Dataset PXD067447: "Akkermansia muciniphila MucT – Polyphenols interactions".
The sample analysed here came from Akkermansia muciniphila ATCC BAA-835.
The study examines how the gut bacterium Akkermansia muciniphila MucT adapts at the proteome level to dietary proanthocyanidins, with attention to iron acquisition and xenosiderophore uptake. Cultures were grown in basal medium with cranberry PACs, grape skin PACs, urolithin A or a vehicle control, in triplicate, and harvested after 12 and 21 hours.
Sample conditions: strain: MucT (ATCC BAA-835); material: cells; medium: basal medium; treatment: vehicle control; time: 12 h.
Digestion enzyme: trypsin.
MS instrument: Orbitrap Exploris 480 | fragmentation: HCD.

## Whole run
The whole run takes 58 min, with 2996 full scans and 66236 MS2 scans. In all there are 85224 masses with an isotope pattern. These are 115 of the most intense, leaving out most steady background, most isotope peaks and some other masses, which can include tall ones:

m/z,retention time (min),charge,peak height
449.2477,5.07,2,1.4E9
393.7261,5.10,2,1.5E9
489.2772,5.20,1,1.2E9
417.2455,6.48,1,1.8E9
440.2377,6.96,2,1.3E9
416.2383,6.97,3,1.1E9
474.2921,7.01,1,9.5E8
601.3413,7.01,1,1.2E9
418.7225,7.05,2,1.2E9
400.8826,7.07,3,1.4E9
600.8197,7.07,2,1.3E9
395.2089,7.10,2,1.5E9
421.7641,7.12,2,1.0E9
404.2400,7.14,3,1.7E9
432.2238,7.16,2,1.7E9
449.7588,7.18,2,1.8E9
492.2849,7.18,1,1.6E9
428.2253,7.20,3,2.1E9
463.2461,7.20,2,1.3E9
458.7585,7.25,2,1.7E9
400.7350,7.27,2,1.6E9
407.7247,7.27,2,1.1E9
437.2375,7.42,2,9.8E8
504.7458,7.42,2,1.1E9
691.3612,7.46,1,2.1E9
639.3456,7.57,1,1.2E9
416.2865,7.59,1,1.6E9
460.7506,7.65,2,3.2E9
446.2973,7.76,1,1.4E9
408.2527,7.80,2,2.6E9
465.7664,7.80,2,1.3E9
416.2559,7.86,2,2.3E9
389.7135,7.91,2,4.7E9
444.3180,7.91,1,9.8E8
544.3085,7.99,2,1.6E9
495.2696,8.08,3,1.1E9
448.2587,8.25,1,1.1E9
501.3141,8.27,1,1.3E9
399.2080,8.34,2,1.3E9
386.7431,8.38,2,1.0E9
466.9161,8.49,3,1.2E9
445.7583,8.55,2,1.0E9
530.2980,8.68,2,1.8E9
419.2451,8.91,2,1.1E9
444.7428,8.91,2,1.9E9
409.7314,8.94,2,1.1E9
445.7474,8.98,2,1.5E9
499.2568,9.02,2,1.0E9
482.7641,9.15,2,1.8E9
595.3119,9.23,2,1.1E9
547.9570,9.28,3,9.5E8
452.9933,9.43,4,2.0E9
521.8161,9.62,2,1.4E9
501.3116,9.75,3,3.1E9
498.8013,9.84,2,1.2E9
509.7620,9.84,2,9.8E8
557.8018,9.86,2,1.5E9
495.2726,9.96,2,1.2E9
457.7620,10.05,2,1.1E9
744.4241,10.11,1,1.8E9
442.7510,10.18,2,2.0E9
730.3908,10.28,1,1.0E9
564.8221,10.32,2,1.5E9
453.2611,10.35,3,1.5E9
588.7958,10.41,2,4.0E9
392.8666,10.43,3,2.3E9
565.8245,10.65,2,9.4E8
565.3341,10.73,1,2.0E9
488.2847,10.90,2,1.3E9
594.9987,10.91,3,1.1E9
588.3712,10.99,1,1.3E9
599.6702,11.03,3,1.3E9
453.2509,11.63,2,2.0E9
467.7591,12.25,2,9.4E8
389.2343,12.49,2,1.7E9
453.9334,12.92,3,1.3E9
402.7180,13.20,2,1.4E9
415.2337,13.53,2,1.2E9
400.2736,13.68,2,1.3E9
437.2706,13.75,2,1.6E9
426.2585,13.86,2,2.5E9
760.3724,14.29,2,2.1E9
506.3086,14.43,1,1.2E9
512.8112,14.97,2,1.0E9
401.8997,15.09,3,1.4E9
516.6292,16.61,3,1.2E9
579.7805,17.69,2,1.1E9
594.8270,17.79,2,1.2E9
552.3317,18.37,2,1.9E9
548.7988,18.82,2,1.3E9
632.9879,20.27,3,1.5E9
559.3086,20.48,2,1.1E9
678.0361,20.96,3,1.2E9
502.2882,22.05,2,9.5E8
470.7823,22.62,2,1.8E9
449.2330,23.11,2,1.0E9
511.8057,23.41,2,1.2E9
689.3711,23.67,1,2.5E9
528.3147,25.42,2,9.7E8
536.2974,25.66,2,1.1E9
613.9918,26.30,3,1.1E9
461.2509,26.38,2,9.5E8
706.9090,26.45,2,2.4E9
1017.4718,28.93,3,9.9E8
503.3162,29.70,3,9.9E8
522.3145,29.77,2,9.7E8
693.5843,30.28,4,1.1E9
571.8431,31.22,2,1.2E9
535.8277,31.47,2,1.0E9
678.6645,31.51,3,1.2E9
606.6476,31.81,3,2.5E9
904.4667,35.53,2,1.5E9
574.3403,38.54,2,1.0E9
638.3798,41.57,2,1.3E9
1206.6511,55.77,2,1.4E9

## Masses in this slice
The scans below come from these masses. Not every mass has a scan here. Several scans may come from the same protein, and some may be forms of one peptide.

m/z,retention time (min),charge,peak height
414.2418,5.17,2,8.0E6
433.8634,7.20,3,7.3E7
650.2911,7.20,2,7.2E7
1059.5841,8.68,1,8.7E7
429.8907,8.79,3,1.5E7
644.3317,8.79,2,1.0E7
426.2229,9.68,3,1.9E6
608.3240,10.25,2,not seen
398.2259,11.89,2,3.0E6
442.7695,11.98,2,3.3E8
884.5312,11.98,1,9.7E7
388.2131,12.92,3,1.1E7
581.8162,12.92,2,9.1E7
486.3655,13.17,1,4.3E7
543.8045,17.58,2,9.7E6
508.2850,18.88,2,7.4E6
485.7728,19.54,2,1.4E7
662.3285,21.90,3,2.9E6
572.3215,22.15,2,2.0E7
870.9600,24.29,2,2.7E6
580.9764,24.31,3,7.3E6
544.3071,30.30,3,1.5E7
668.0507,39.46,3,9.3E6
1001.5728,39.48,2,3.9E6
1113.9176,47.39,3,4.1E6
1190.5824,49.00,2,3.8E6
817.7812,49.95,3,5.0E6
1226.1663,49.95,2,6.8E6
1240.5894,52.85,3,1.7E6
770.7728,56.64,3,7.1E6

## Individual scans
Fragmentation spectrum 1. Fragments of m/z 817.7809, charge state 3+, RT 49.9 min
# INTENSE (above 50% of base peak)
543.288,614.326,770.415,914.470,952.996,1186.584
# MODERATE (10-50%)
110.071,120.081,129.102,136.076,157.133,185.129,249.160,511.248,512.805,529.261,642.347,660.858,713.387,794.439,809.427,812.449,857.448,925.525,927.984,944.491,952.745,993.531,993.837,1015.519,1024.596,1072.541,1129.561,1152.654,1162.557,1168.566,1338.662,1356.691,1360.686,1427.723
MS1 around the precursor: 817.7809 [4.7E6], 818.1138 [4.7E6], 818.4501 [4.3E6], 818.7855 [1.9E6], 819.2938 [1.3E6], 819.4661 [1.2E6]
Sequences that fit:
1. ALEGSALAVLVAGLGGGTGSGVAPEAAR: 99%
From: Tubulin/FtsZ GTPase (Amuc_0152, B2ULV2)
Ion assignments: y5 543.288 | y6 614.326 | y8 770.415 | y9 857.448 | y10 914.470 | y11 1015.519 | y12 1072.541 | y13 1129.561 | y14 1186.584 | y16 1356.691 | y17 1427.723 | b2 185.129 | b6 529.261 | b7 642.347 | b8 713.387 | b9 812.449 | b11 1024.596 | b13 1152.654 | y14-H2O 1168.566 | b6-H2O 511.248 | b9-H2O 794.439 | a2 157.133

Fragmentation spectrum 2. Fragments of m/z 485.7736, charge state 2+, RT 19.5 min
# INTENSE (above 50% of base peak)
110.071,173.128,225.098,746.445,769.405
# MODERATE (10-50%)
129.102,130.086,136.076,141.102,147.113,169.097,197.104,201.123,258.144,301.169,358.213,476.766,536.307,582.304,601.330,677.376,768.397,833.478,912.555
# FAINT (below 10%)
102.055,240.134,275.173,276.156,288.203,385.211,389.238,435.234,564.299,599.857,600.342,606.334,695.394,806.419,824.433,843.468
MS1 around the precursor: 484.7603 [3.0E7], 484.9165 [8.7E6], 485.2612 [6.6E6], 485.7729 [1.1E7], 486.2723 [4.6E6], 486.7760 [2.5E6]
Sequences that fit:
1. HSPLFLEK: 99%
From: Tubulin/FtsZ GTPase (Amuc_0152, B2ULV2)
Ion assignments: y1 147.113 | y2 276.156 | y3 389.238 | y4 536.307 | y6 746.445 | y7 833.478 | b2 225.098 | b4 435.234 | b5 582.304 | b6 695.394 | b7 824.433 | y1-H2O 129.102 | y1-NH3 130.086 | y2-H2O 258.144 | b5-H2O 564.299 | b6-H2O 677.376 | b7-H2O 806.419 | a2 197.104 | parent-H2O²⁺ 476.766 | internal-PLF 358.213 | internal-PLFLE 600.342 | E immonium 102.055 | H immonium 110.071

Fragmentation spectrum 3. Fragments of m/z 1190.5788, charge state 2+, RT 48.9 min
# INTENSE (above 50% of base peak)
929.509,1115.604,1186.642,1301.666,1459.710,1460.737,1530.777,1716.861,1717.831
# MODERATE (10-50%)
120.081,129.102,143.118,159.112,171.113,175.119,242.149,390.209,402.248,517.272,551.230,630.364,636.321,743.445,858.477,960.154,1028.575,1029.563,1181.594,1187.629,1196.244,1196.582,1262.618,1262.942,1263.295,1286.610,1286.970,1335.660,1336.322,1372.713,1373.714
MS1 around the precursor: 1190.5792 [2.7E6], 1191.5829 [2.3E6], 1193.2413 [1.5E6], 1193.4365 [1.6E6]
Sequences that fit:
1. GICSFGVGEASADASVADILDQVR: 99%
From: Tubulin/FtsZ GTPase (Amuc_0152, B2ULV2)
Ion assignments: y1 175.119 | y3 402.248 | y4 517.272 | y5 630.364 | y6 743.445 | y7 858.477 | y8 929.509 | y9 1028.575 | y10 1115.604 | y11 1186.642 | y12 1301.666 | y13 1372.713 | y14 1459.710 | y15 1530.777 | y17 1716.861 | b2 171.113 | a2 143.118 | parent-H2O²⁺ 1181.594 | F immonium 120.081 | y13 iso1 1373.714

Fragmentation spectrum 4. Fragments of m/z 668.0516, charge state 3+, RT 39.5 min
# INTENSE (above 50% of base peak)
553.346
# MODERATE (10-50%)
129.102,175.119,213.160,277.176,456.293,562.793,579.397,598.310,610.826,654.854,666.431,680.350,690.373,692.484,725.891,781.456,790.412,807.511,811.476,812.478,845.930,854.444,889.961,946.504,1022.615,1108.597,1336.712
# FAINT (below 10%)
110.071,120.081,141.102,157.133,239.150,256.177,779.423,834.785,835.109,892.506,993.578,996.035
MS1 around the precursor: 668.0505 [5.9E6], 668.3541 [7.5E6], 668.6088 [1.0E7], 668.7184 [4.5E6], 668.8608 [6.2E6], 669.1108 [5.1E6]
Sequences that fit:
1. VRPLILDGEDLDLPPALR: 99%
From: Tubulin/FtsZ GTPase (Amuc_0152, B2ULV2)
Ion assignments: y1 175.119 | y4 456.293 | y5 553.346 | y5²⁺ 277.176 | y6 666.431 | y7 781.456 | b2 256.177 | b5 579.397 | b6 692.484 | b7 807.511 | b9 993.578 | b10 1108.597 | b12 1336.712 | b2-NH3 239.150 | b2-NH3²⁺ 120.081

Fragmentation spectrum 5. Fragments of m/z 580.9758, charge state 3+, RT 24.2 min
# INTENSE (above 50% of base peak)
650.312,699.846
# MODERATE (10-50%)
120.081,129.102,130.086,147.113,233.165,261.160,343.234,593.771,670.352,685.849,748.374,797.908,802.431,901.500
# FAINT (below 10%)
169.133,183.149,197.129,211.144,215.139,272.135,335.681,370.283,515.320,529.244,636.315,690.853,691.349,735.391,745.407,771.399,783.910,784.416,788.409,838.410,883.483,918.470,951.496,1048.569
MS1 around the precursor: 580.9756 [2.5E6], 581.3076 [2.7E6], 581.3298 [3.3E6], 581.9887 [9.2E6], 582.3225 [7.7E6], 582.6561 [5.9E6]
Sequences that fit:
1. RDERELEEELVPVK: 99%
From: Tubulin/FtsZ GTPase (Amuc_0152, B2ULV2)
Ion assignments: y1 147.113 | y3 343.234 | y12²⁺ 735.391 | b2 272.135 | b8²⁺ 529.244 | b9²⁺ 593.771 | b10²⁺ 650.312 | b11²⁺ 699.846 | b12²⁺ 748.374 | b13²⁺ 797.908 | y1-H2O 129.102 | y1-NH3 130.086 | y13-H2O²⁺ 783.910 | internal-VP-CO 169.133 | internal-VP 197.129 | y13-H2O²⁺ iso1 784.416

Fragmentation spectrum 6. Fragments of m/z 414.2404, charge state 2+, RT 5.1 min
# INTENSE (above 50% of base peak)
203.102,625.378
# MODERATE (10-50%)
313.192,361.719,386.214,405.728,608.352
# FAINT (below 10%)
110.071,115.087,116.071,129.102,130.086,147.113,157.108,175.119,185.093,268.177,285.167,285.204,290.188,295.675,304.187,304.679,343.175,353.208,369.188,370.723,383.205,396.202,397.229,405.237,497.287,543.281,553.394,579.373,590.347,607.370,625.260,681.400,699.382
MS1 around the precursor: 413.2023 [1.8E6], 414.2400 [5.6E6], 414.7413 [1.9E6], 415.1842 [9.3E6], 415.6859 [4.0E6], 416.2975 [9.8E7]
Sequences that fit:
1. KRKPDPS: 99%
From: Tubulin/FtsZ GTPase (Amuc_0152, B2ULV2)
Ion assignments: y2 203.102 | y5 543.281 | y6 699.382 | b2 285.204 | b5 625.378 | b5²⁺ 313.192 | b6²⁺ 361.719 | y2-H2O 185.093 | b2-NH3 268.177 | b5-H2O 607.370 | b5-NH3 608.352 | b5-H2O²⁺ 304.187 | b5-NH3²⁺ 304.679 | b6-NH3²⁺ 353.208 | parent-H2O²⁺ 405.237 | parent-NH3²⁺ 405.728 | internal-RKPD 497.287

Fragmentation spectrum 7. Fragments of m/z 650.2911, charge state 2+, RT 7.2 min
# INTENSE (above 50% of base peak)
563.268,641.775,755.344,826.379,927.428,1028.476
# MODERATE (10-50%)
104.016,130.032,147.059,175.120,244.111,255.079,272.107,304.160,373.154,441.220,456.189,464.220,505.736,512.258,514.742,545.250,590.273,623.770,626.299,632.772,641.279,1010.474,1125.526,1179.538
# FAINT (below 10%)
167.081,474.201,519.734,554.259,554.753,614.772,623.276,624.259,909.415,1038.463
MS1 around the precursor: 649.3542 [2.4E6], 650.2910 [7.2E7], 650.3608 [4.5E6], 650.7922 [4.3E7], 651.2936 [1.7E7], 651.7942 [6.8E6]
Sequences that fit:
1. C(+71.04)PTTAENAHER: 90%
From: Beta-ketoacyl-[acyl-carrier-protein] synthase III (fabH, B2UPJ0)
Ion assignments: y1 175.120 | y2 304.160 | y3 441.220 | y4 512.258 | y5 626.299 | y6 755.344 | y7 826.379 | y8 927.428 | y8²⁺ 464.220 | y9 1028.476 | y9²⁺ 514.742 | y10 1125.526 | y10²⁺ 563.268 | b2 272.107 | b3 373.154 | b4 474.201 | y8-H2O 909.415 | y9-H2O 1010.474 | y9-H2O²⁺ 505.736 | y10-H2O²⁺ 554.259 | y10-NH3²⁺ 554.753 | b4-H2O 456.189 | a1 147.059 | a2 244.111 | parent-H2O²⁺ 641.279 | parent-NH3²⁺ 641.775

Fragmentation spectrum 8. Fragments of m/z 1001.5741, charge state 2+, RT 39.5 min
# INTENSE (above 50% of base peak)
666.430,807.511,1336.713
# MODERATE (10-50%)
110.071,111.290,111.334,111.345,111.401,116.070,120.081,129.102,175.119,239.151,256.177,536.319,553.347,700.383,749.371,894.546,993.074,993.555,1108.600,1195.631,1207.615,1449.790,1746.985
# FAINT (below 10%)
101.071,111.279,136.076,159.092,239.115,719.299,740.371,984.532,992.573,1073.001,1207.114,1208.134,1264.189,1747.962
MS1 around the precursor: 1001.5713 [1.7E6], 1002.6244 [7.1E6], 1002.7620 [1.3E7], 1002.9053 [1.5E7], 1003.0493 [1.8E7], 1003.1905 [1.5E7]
The same neutral mass as scan 4, at another charge and at about the same time. The peaks in common include that scan's b2, b7, b10, b12, y1, y5 and y6.
Sequences that fit:
1. VRPLILDGEDLDLPPALR: 90%
From: Tubulin/FtsZ GTPase (Amuc_0152, B2ULV2)
Ion assignments: y1 175.119 | y5 553.347 | y6 666.430 | y8 894.546 | y11 1195.631 | b2 256.177 | b7 807.511 | b10 1108.600 | b12 1336.713 | b13 1449.790 | y5-NH3 536.319 | b2-NH3 239.151 | parent-H2O²⁺ 992.573 | parent-H2O²⁺ iso1 993.074

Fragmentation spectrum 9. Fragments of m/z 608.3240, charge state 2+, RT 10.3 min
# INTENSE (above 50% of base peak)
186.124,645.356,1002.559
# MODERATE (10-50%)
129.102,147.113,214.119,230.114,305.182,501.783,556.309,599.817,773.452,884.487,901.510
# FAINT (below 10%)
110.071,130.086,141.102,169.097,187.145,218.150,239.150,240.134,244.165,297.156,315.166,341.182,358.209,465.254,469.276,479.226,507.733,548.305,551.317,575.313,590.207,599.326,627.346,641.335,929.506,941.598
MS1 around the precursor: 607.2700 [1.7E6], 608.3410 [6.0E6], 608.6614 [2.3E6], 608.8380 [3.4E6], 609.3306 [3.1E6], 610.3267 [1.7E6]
Sequences that fit:
1. RAVQADEALSR: 60%
From: Tubulin/FtsZ GTPase (Amuc_0152, B2ULV2), if the peptide is right
Ion assignments: y5 575.313 | b6 641.335 | y3-NH3 358.209 | parent-H2O²⁺ 599.326 | parent-NH3²⁺ 599.817

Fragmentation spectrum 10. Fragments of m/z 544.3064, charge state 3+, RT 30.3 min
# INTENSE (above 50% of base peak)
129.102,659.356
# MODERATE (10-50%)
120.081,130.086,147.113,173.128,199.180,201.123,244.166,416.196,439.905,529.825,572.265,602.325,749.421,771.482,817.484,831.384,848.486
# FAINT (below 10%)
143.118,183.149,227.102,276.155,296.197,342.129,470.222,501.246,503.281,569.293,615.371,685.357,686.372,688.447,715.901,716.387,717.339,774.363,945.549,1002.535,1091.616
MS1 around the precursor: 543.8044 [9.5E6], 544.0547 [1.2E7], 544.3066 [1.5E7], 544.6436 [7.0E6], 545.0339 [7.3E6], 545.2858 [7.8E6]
Sequences that fit:
1. LSIPEDKVFVNIEK: 99%
From: Beta-ketoacyl-[acyl-carrier-protein] synthase III (fabH, B2UPJ0)
Ion assignments: y1 147.113 | y2 276.155 | y4 503.281 | y6 749.421 | y7 848.486 | y9 1091.616 | y11²⁺ 659.356 | y11³⁺ 439.905 | y12²⁺ 715.901 | b2 201.123 | y1-H2O 129.102 | y1-NH3 130.086 | b3-H2O 296.197 | a2 173.128 | internal-PE 227.102 | internal-PED 342.129 | internal-PEDK 470.222 | internal-PEDKV 569.293 | F immonium 120.081

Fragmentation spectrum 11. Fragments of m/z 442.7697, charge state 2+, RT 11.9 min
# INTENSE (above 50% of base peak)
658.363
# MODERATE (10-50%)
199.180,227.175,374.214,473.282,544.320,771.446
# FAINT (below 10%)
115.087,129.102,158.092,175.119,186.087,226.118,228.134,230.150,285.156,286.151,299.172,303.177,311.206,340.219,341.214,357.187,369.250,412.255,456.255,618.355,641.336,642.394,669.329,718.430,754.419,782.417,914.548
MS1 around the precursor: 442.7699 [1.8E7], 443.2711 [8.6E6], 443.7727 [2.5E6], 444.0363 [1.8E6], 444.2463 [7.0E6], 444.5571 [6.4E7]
Sequences that fit:
1. IINAVAQR: 99%
From: Beta-ketoacyl-[acyl-carrier-protein] synthase III (fabH, B2UPJ0)
Ion assignments: y1 175.119 | y2 303.177 | y3 374.214 | y4 473.282 | y5 544.320 | y6 658.363 | y7 771.446 | b2 227.175 | b3 341.214 | b4 412.255 | y1-NH3 158.092 | y2-NH3 286.151 | y3-NH3 357.187 | y4-NH3 456.255 | y6-NH3 641.336 | y7-NH3 754.419 | a2 199.180 | internal-NA 186.087 | internal-IN 228.134 | internal-NAV 285.156 | internal-INA 299.172

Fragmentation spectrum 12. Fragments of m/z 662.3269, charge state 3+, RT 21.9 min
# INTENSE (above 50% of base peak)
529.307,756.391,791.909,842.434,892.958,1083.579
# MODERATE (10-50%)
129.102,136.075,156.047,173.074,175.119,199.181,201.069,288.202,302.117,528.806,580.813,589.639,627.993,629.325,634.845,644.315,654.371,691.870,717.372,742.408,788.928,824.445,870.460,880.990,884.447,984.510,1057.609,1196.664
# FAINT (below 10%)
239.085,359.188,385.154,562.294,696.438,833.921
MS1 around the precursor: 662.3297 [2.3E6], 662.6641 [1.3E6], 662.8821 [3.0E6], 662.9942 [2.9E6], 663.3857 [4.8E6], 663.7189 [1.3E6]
Sequences that fit:
1. CPTTAENAHERLATLAMR: 90%
From: Beta-ketoacyl-[acyl-carrier-protein] synthase III (fabH, B2UPJ0)
Ion assignments: y1 175.119 | y11²⁺ 634.845 | y12²⁺ 691.870 | y13²⁺ 756.391 | y14²⁺ 791.909 | y15²⁺ 842.434 | y16²⁺ 892.958 | y17³⁺ 627.993 | b2 201.069 | b3 302.117 | y3-H2O 359.188 | y15-NH3²⁺ 833.921 | y16-NH3²⁺ 884.447 | b4-H2O 385.154 | a2 173.074
Likely also present: KIVNQLPDELR, charge 2, m/z 662.88; its peaks: y2 288.202 | y5 629.325 | b6 696.438 | y6 742.408 | y8 984.510 | y9 1083.579 | y10 1196.664

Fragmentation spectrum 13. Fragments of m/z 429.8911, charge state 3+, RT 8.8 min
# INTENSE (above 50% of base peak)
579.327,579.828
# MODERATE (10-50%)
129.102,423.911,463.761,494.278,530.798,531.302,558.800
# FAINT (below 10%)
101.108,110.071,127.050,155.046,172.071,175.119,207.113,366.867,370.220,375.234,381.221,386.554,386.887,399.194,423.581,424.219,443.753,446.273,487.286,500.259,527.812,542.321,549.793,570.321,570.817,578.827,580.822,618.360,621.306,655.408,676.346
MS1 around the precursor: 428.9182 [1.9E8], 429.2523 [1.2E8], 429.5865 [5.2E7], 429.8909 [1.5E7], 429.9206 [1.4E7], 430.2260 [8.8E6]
Sequences that fit:
1. GNETFRHAVTR: 99%
From: Beta-ketoacyl-[acyl-carrier-protein] synthase III (fabH, B2UPJ0)
Ion assignments: y1 175.119 | y3 375.234 | y4 446.273 | y6²⁺ 370.220 | y7²⁺ 443.753 | y8²⁺ 494.278 | y9²⁺ 558.800 | b2 172.071 | y9-H2O²⁺ 549.793 | b2-NH3 155.046 | parent-NH3³⁺ 424.219 | H immonium 110.071

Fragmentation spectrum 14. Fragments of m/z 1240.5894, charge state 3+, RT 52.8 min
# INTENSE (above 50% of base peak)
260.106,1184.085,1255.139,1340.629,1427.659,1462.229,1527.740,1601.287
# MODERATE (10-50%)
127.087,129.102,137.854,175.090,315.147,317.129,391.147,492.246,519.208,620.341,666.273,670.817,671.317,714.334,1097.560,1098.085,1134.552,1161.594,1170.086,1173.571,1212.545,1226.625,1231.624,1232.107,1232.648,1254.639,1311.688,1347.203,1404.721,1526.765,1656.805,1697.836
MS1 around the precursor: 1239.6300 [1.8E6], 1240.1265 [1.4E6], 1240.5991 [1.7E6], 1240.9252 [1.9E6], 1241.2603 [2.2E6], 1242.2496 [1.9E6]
Sequences that fit: none found

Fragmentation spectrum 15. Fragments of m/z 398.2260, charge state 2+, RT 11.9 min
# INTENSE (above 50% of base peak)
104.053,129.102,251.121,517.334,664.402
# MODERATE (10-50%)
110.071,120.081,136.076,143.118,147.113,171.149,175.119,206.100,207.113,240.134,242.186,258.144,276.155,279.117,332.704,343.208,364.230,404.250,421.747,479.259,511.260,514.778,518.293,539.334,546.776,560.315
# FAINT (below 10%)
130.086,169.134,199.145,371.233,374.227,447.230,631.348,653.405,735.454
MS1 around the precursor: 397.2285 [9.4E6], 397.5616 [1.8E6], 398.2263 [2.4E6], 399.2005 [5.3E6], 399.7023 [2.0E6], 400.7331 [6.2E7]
Sequences that fit: unassigned

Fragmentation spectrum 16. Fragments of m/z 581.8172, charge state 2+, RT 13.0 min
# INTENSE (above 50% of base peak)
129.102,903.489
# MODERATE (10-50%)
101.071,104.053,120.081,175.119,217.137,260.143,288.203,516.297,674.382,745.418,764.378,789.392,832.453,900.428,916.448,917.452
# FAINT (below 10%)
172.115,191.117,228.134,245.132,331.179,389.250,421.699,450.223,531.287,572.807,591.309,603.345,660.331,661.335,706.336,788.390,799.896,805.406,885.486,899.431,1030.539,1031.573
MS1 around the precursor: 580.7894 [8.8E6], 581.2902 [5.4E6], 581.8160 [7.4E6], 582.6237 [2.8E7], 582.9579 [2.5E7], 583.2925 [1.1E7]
Sequences that fit:
1. MKASAASVIER: 99%
From: Beta-ketoacyl-[acyl-carrier-protein] synthase III (fabH, B2UPJ0)
Ion assignments: y1 175.119 | y5 603.345 | y6 674.382 | y7 745.418 | y8 832.453 | y9 903.489 | y10 1031.573 | y10²⁺ 516.297 | b2 260.143 | b3 331.179 | b5²⁺ 245.132 | y9-H2O 885.486 | parent-H2O²⁺ 572.807 | M immonium 104.053
Likely also present: MIQQEQDIR, charge 2, m/z 580.79; its peaks: y2 288.203 | y4 531.287 | y5 660.331 | y6 788.390 | y7 916.448

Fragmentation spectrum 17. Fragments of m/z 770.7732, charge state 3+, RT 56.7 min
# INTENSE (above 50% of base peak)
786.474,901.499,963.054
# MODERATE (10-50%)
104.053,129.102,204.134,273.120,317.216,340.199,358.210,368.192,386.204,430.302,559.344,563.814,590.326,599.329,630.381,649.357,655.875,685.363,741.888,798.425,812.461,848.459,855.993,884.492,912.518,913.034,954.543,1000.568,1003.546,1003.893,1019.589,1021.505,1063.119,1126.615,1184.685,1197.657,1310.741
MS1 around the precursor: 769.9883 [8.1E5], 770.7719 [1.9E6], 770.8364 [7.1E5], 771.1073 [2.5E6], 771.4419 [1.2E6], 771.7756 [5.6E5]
Sequences that fit:
1. GGASLTLQRLEALVDGVAEILGK: 99%
From: Tubulin/FtsZ GTPase (Amuc_0152, B2ULV2)
Ion assignments: y2 204.134 | y3 317.216 | y4 430.302 | y5 559.344 | y6 630.381 | y8 786.474 | y9 901.499 | y10 1000.568 | y12 1184.685 | y16²⁺ 855.993 | y18²⁺ 963.054 | y19²⁺ 1019.589 | y20²⁺ 1063.119 | b4 273.120 | b5 386.204 | b9 884.492 | b11 1126.615 | b11²⁺ 563.814 | b12 1197.657 | b12²⁺ 599.329 | b13 1310.741 | b13²⁺ 655.875 | y1-H2O 129.102 | y18-NH3²⁺ 954.543 | b5-H2O 368.192 | b12-H2O²⁺ 590.326 | a5 358.210

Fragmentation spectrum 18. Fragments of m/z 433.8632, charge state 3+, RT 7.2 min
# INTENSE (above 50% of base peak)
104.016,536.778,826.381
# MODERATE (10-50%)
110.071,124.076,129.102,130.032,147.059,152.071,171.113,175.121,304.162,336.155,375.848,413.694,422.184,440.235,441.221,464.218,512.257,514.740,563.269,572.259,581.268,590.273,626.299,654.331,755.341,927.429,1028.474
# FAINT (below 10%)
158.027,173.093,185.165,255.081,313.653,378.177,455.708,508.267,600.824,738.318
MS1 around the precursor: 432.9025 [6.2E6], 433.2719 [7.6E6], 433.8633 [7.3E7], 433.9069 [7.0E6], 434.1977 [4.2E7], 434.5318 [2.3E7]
The same neutral mass as scan 7, at another charge and at about the same time. Recurring here: that scan's y5, y6, y7, y8, y8²⁺, y9, y9²⁺ and y10²⁺.
Sequences that fit:
1. C(+71.04)PTTAENAHER: 90%
From: Beta-ketoacyl-[acyl-carrier-protein] synthase III (fabH, B2UPJ0)
Ion assignments: y1 175.121 | y2 304.162 | y3 441.221 | y4 512.257 | y5 626.299 | y5²⁺ 313.653 | y6 755.341 | y6²⁺ 378.177 | y7 826.381 | y7²⁺ 413.694 | y8 927.429 | y8²⁺ 464.218 | y9 1028.474 | y9²⁺ 514.740 | y10²⁺ 563.269 | y10³⁺ 375.848 | y6-NH3 738.318 | y8-NH3²⁺ 455.708 | a1 147.059 | internal-TA 173.093 | H immonium 110.071

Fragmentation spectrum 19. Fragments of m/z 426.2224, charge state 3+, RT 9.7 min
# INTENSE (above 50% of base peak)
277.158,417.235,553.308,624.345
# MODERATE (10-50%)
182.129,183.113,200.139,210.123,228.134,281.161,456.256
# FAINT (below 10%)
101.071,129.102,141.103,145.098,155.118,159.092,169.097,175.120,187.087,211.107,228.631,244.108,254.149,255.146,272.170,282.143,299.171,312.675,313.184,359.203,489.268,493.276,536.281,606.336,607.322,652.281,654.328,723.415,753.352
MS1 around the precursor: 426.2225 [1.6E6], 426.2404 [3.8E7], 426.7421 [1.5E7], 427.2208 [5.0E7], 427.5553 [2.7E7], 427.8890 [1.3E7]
Sequences that fit: no reliable match
A peptide near this m/z would explain some peaks: QVAPPSPR, charge 2, m/z 426.24; its peaks: y1 175.120 | b2 228.134 | y2 272.170 | b3 299.171 | y3 359.203 | y4 456.256 | b5 493.276 | y5 553.308 | y6 624.345 | y7 723.415

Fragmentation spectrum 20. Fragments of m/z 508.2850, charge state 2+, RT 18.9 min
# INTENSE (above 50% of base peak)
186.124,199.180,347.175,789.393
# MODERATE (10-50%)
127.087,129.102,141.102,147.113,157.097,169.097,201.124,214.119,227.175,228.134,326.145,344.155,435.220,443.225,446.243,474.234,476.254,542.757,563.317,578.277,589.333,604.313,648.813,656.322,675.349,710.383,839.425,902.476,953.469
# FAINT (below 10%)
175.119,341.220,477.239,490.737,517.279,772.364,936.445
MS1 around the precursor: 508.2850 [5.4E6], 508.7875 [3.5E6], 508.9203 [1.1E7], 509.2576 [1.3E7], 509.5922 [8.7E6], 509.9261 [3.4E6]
Sequences that fit:
1. LLNASAVPCK: 99%
From: Tubulin/FtsZ GTPase (Amuc_0152, B2ULV2)
Ion assignments: y1 147.113 | y3 347.175 | y4 446.243 | y5 517.279 | y6 604.313 | y7 675.349 | y8 789.393 | y9 902.476 | b2 227.175 | b3 341.220 | y1-H2O 129.102 | y8-NH3 772.364 | y9-NH3²⁺ 443.225 | a2 199.180 | internal-LN 228.134 | internal-NASA 344.155
Likely also present: NVGVAMNEFKSNSK, charge 3, m/z 508.92; its peaks: b2 214.119 | y4 435.220 | y5 563.317 | y6 710.383 | y7 839.425 | y8 953.469

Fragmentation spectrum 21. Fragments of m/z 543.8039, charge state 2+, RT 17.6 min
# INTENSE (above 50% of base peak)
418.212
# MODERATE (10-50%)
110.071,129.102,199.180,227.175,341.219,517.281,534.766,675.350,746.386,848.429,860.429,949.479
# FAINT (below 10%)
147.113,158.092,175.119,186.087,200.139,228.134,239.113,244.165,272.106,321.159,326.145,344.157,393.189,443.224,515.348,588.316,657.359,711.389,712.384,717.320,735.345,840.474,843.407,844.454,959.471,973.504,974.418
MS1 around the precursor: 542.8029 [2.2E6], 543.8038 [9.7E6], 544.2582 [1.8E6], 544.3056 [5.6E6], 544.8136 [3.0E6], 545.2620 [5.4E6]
Relative to scan 20, this peptide measures about 71.04 Da heavier. Shared peaks include that scan's b2, b3 and y1. Moved by the same mass: scan 20's y3 to 418.212, y4 to 517.281, y5 to 588.316, y6 to 675.350, y7 to 746.386.
Sequences that fit:
1. LLNASAVPC(+71.04)K: 90%
From: Tubulin/FtsZ GTPase (Amuc_0152, B2ULV2)
Ion assignments: y1 147.113 | y2 321.159 | y3 418.212 | y4 517.281 | y5 588.316 | y6 675.350 | y7 746.386 | y8 860.429 | y9 973.504 | b2 227.175 | b3 341.219 | y1-H2O 129.102 | y8-NH3 843.407 | a2 199.180 | internal-NA-CO 158.092 | internal-NA 186.087 | internal-LN-CO 200.139 | internal-LN 228.134 | internal-PC(+71.04) 272.106 | internal-NASA 344.157

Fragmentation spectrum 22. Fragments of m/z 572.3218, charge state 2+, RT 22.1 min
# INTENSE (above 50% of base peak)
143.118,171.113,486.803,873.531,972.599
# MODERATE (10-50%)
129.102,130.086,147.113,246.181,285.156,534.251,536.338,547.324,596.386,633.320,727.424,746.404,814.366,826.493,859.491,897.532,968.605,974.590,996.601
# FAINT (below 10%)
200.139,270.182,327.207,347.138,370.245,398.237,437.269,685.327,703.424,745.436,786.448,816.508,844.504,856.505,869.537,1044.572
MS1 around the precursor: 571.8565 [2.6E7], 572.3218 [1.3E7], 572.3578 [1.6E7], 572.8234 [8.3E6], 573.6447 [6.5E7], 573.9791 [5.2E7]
Sequences that fit:
1. VANLIVTEER: 99%
From: Uncharacterized protein (Amuc_2075, B2UPB3)
Ion assignments: y4 534.251 | y5 633.320 | y6 746.404 | y7 859.491 | y9 1044.572 | b2 171.113 | b3 285.156 | b4 398.237 | a2 143.118 | a4 370.245
Likely also present: AVVGLRPGFVK, charge 2, m/z 571.86; its peaks: y1 147.113 | y2 246.181 | b3 270.182 | y5 547.324 | b6 596.386 | y6 703.424 | y7 816.508 | y8 873.531 | b9 897.532 | y9 972.599 | b10 996.601

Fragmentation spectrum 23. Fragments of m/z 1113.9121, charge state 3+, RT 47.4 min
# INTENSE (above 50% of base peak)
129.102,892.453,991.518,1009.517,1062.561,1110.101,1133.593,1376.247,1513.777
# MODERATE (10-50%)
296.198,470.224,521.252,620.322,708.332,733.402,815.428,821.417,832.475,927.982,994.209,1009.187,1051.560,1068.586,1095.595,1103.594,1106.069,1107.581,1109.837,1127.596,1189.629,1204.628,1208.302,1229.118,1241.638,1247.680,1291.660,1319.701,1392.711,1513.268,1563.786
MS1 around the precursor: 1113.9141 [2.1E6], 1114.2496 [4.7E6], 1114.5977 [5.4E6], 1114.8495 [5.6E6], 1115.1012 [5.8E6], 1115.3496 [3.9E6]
Sequences that fit:
1. LSIPEDKVFVNIEKYGNTSAAAVAIAFDEAR via the M+1 peak: 90%
From: Beta-ketoacyl-[acyl-carrier-protein] synthase III (fabH, B2UPJ0)
Ion assignments: y6 708.332 | y7 821.417 | y8 892.453 | y9 991.518 | y10 1062.561 | y11 1133.593 | y12 1204.628 | y13 1291.660 | y14 1392.711 | y16 1563.786 | y18²⁺ 927.982 | y21²⁺ 1106.069 | y23²⁺ 1229.118 | y28²⁺ 1513.268 | y28³⁺ 1009.187 | b20²⁺ 1103.594 | b3-H2O 296.198 | parent-H2O³⁺ 1107.581 | internal-PEDK 470.224 | y28³⁺ iso1 1009.517 | y28²⁺ iso1 1513.777

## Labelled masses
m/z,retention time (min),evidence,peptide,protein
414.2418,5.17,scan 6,KRKPDPS,Tubulin/FtsZ GTPase (B2ULV2)
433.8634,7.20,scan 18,C(+71.04)PTTAENAHER,fabH
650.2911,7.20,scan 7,C(+71.04)PTTAENAHER,fabH
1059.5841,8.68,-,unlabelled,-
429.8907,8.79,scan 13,GNETFRHAVTR,fabH
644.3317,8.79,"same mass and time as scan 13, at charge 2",GNETFRHAVTR,fabH
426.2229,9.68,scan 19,unlabelled,-
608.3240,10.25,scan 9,RAVQADEALSR (uncertain),"Tubulin/FtsZ GTPase (B2ULV2), if the peptide is right"
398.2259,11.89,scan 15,unlabelled,-
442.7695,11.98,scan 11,IINAVAQR,fabH
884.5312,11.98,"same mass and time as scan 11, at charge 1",IINAVAQR,fabH
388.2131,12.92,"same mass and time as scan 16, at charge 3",MKASAASVIER,fabH
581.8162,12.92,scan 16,MKASAASVIER,fabH
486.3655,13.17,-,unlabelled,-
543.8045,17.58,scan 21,LLNASAVPC(+71.04)K,Tubulin/FtsZ GTPase (B2ULV2)
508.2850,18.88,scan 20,LLNASAVPCK,Tubulin/FtsZ GTPase (B2ULV2)
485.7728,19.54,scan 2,HSPLFLEK,Tubulin/FtsZ GTPase (B2ULV2)
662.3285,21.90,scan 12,CPTTAENAHERLATLAMR,fabH
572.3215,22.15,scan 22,VANLIVTEER,Uncharacterized protein (B2UPB3)
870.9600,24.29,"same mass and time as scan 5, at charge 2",RDERELEEELVPVK,Tubulin/FtsZ GTPase (B2ULV2)
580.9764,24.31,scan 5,RDERELEEELVPVK,Tubulin/FtsZ GTPase (B2ULV2)
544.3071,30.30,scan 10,LSIPEDKVFVNIEK,fabH
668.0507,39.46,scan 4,VRPLILDGEDLDLPPALR,Tubulin/FtsZ GTPase (B2ULV2)
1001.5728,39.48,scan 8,VRPLILDGEDLDLPPALR,Tubulin/FtsZ GTPase (B2ULV2)
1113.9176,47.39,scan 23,LSIPEDKVFVNIEKYGNTSAAAVAIAFDEAR via the M+1 peak,fabH
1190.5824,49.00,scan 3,GICSFGVGEASADASVADILDQVR,Tubulin/FtsZ GTPase (B2ULV2)
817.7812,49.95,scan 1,ALEGSALAVLVAGLGGGTGSGVAPEAAR,Tubulin/FtsZ GTPase (B2ULV2)
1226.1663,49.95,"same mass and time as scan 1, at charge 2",ALEGSALAVLVAGLGGGTGSGVAPEAAR,Tubulin/FtsZ GTPase (B2ULV2)
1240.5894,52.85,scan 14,unlabelled,-
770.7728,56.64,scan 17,GGASLTLQRLEALVDGVAEILGK,Tubulin/FtsZ GTPase (B2ULV2)

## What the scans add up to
- Scans 1, 2, 3, 4, 5, 6, 8, 17, 20 and 21: 8 peptides of Tubulin/FtsZ GTPase (Amuc_0152, B2ULV2). These scans cover residues 51-60, 94-121, 226-257, 271-293, 385-398 and 461-485 of its 485 residues. Scan 9 may belong here too.
- Scans 7, 10, 11, 12, 13, 16, 18 and 23: 7 peptides of Beta-ketoacyl-[acyl-carrier-protein] synthase III (fabH, B2UPJ0). These scans cover residues 213-252 and 272-310 of its 339 residues.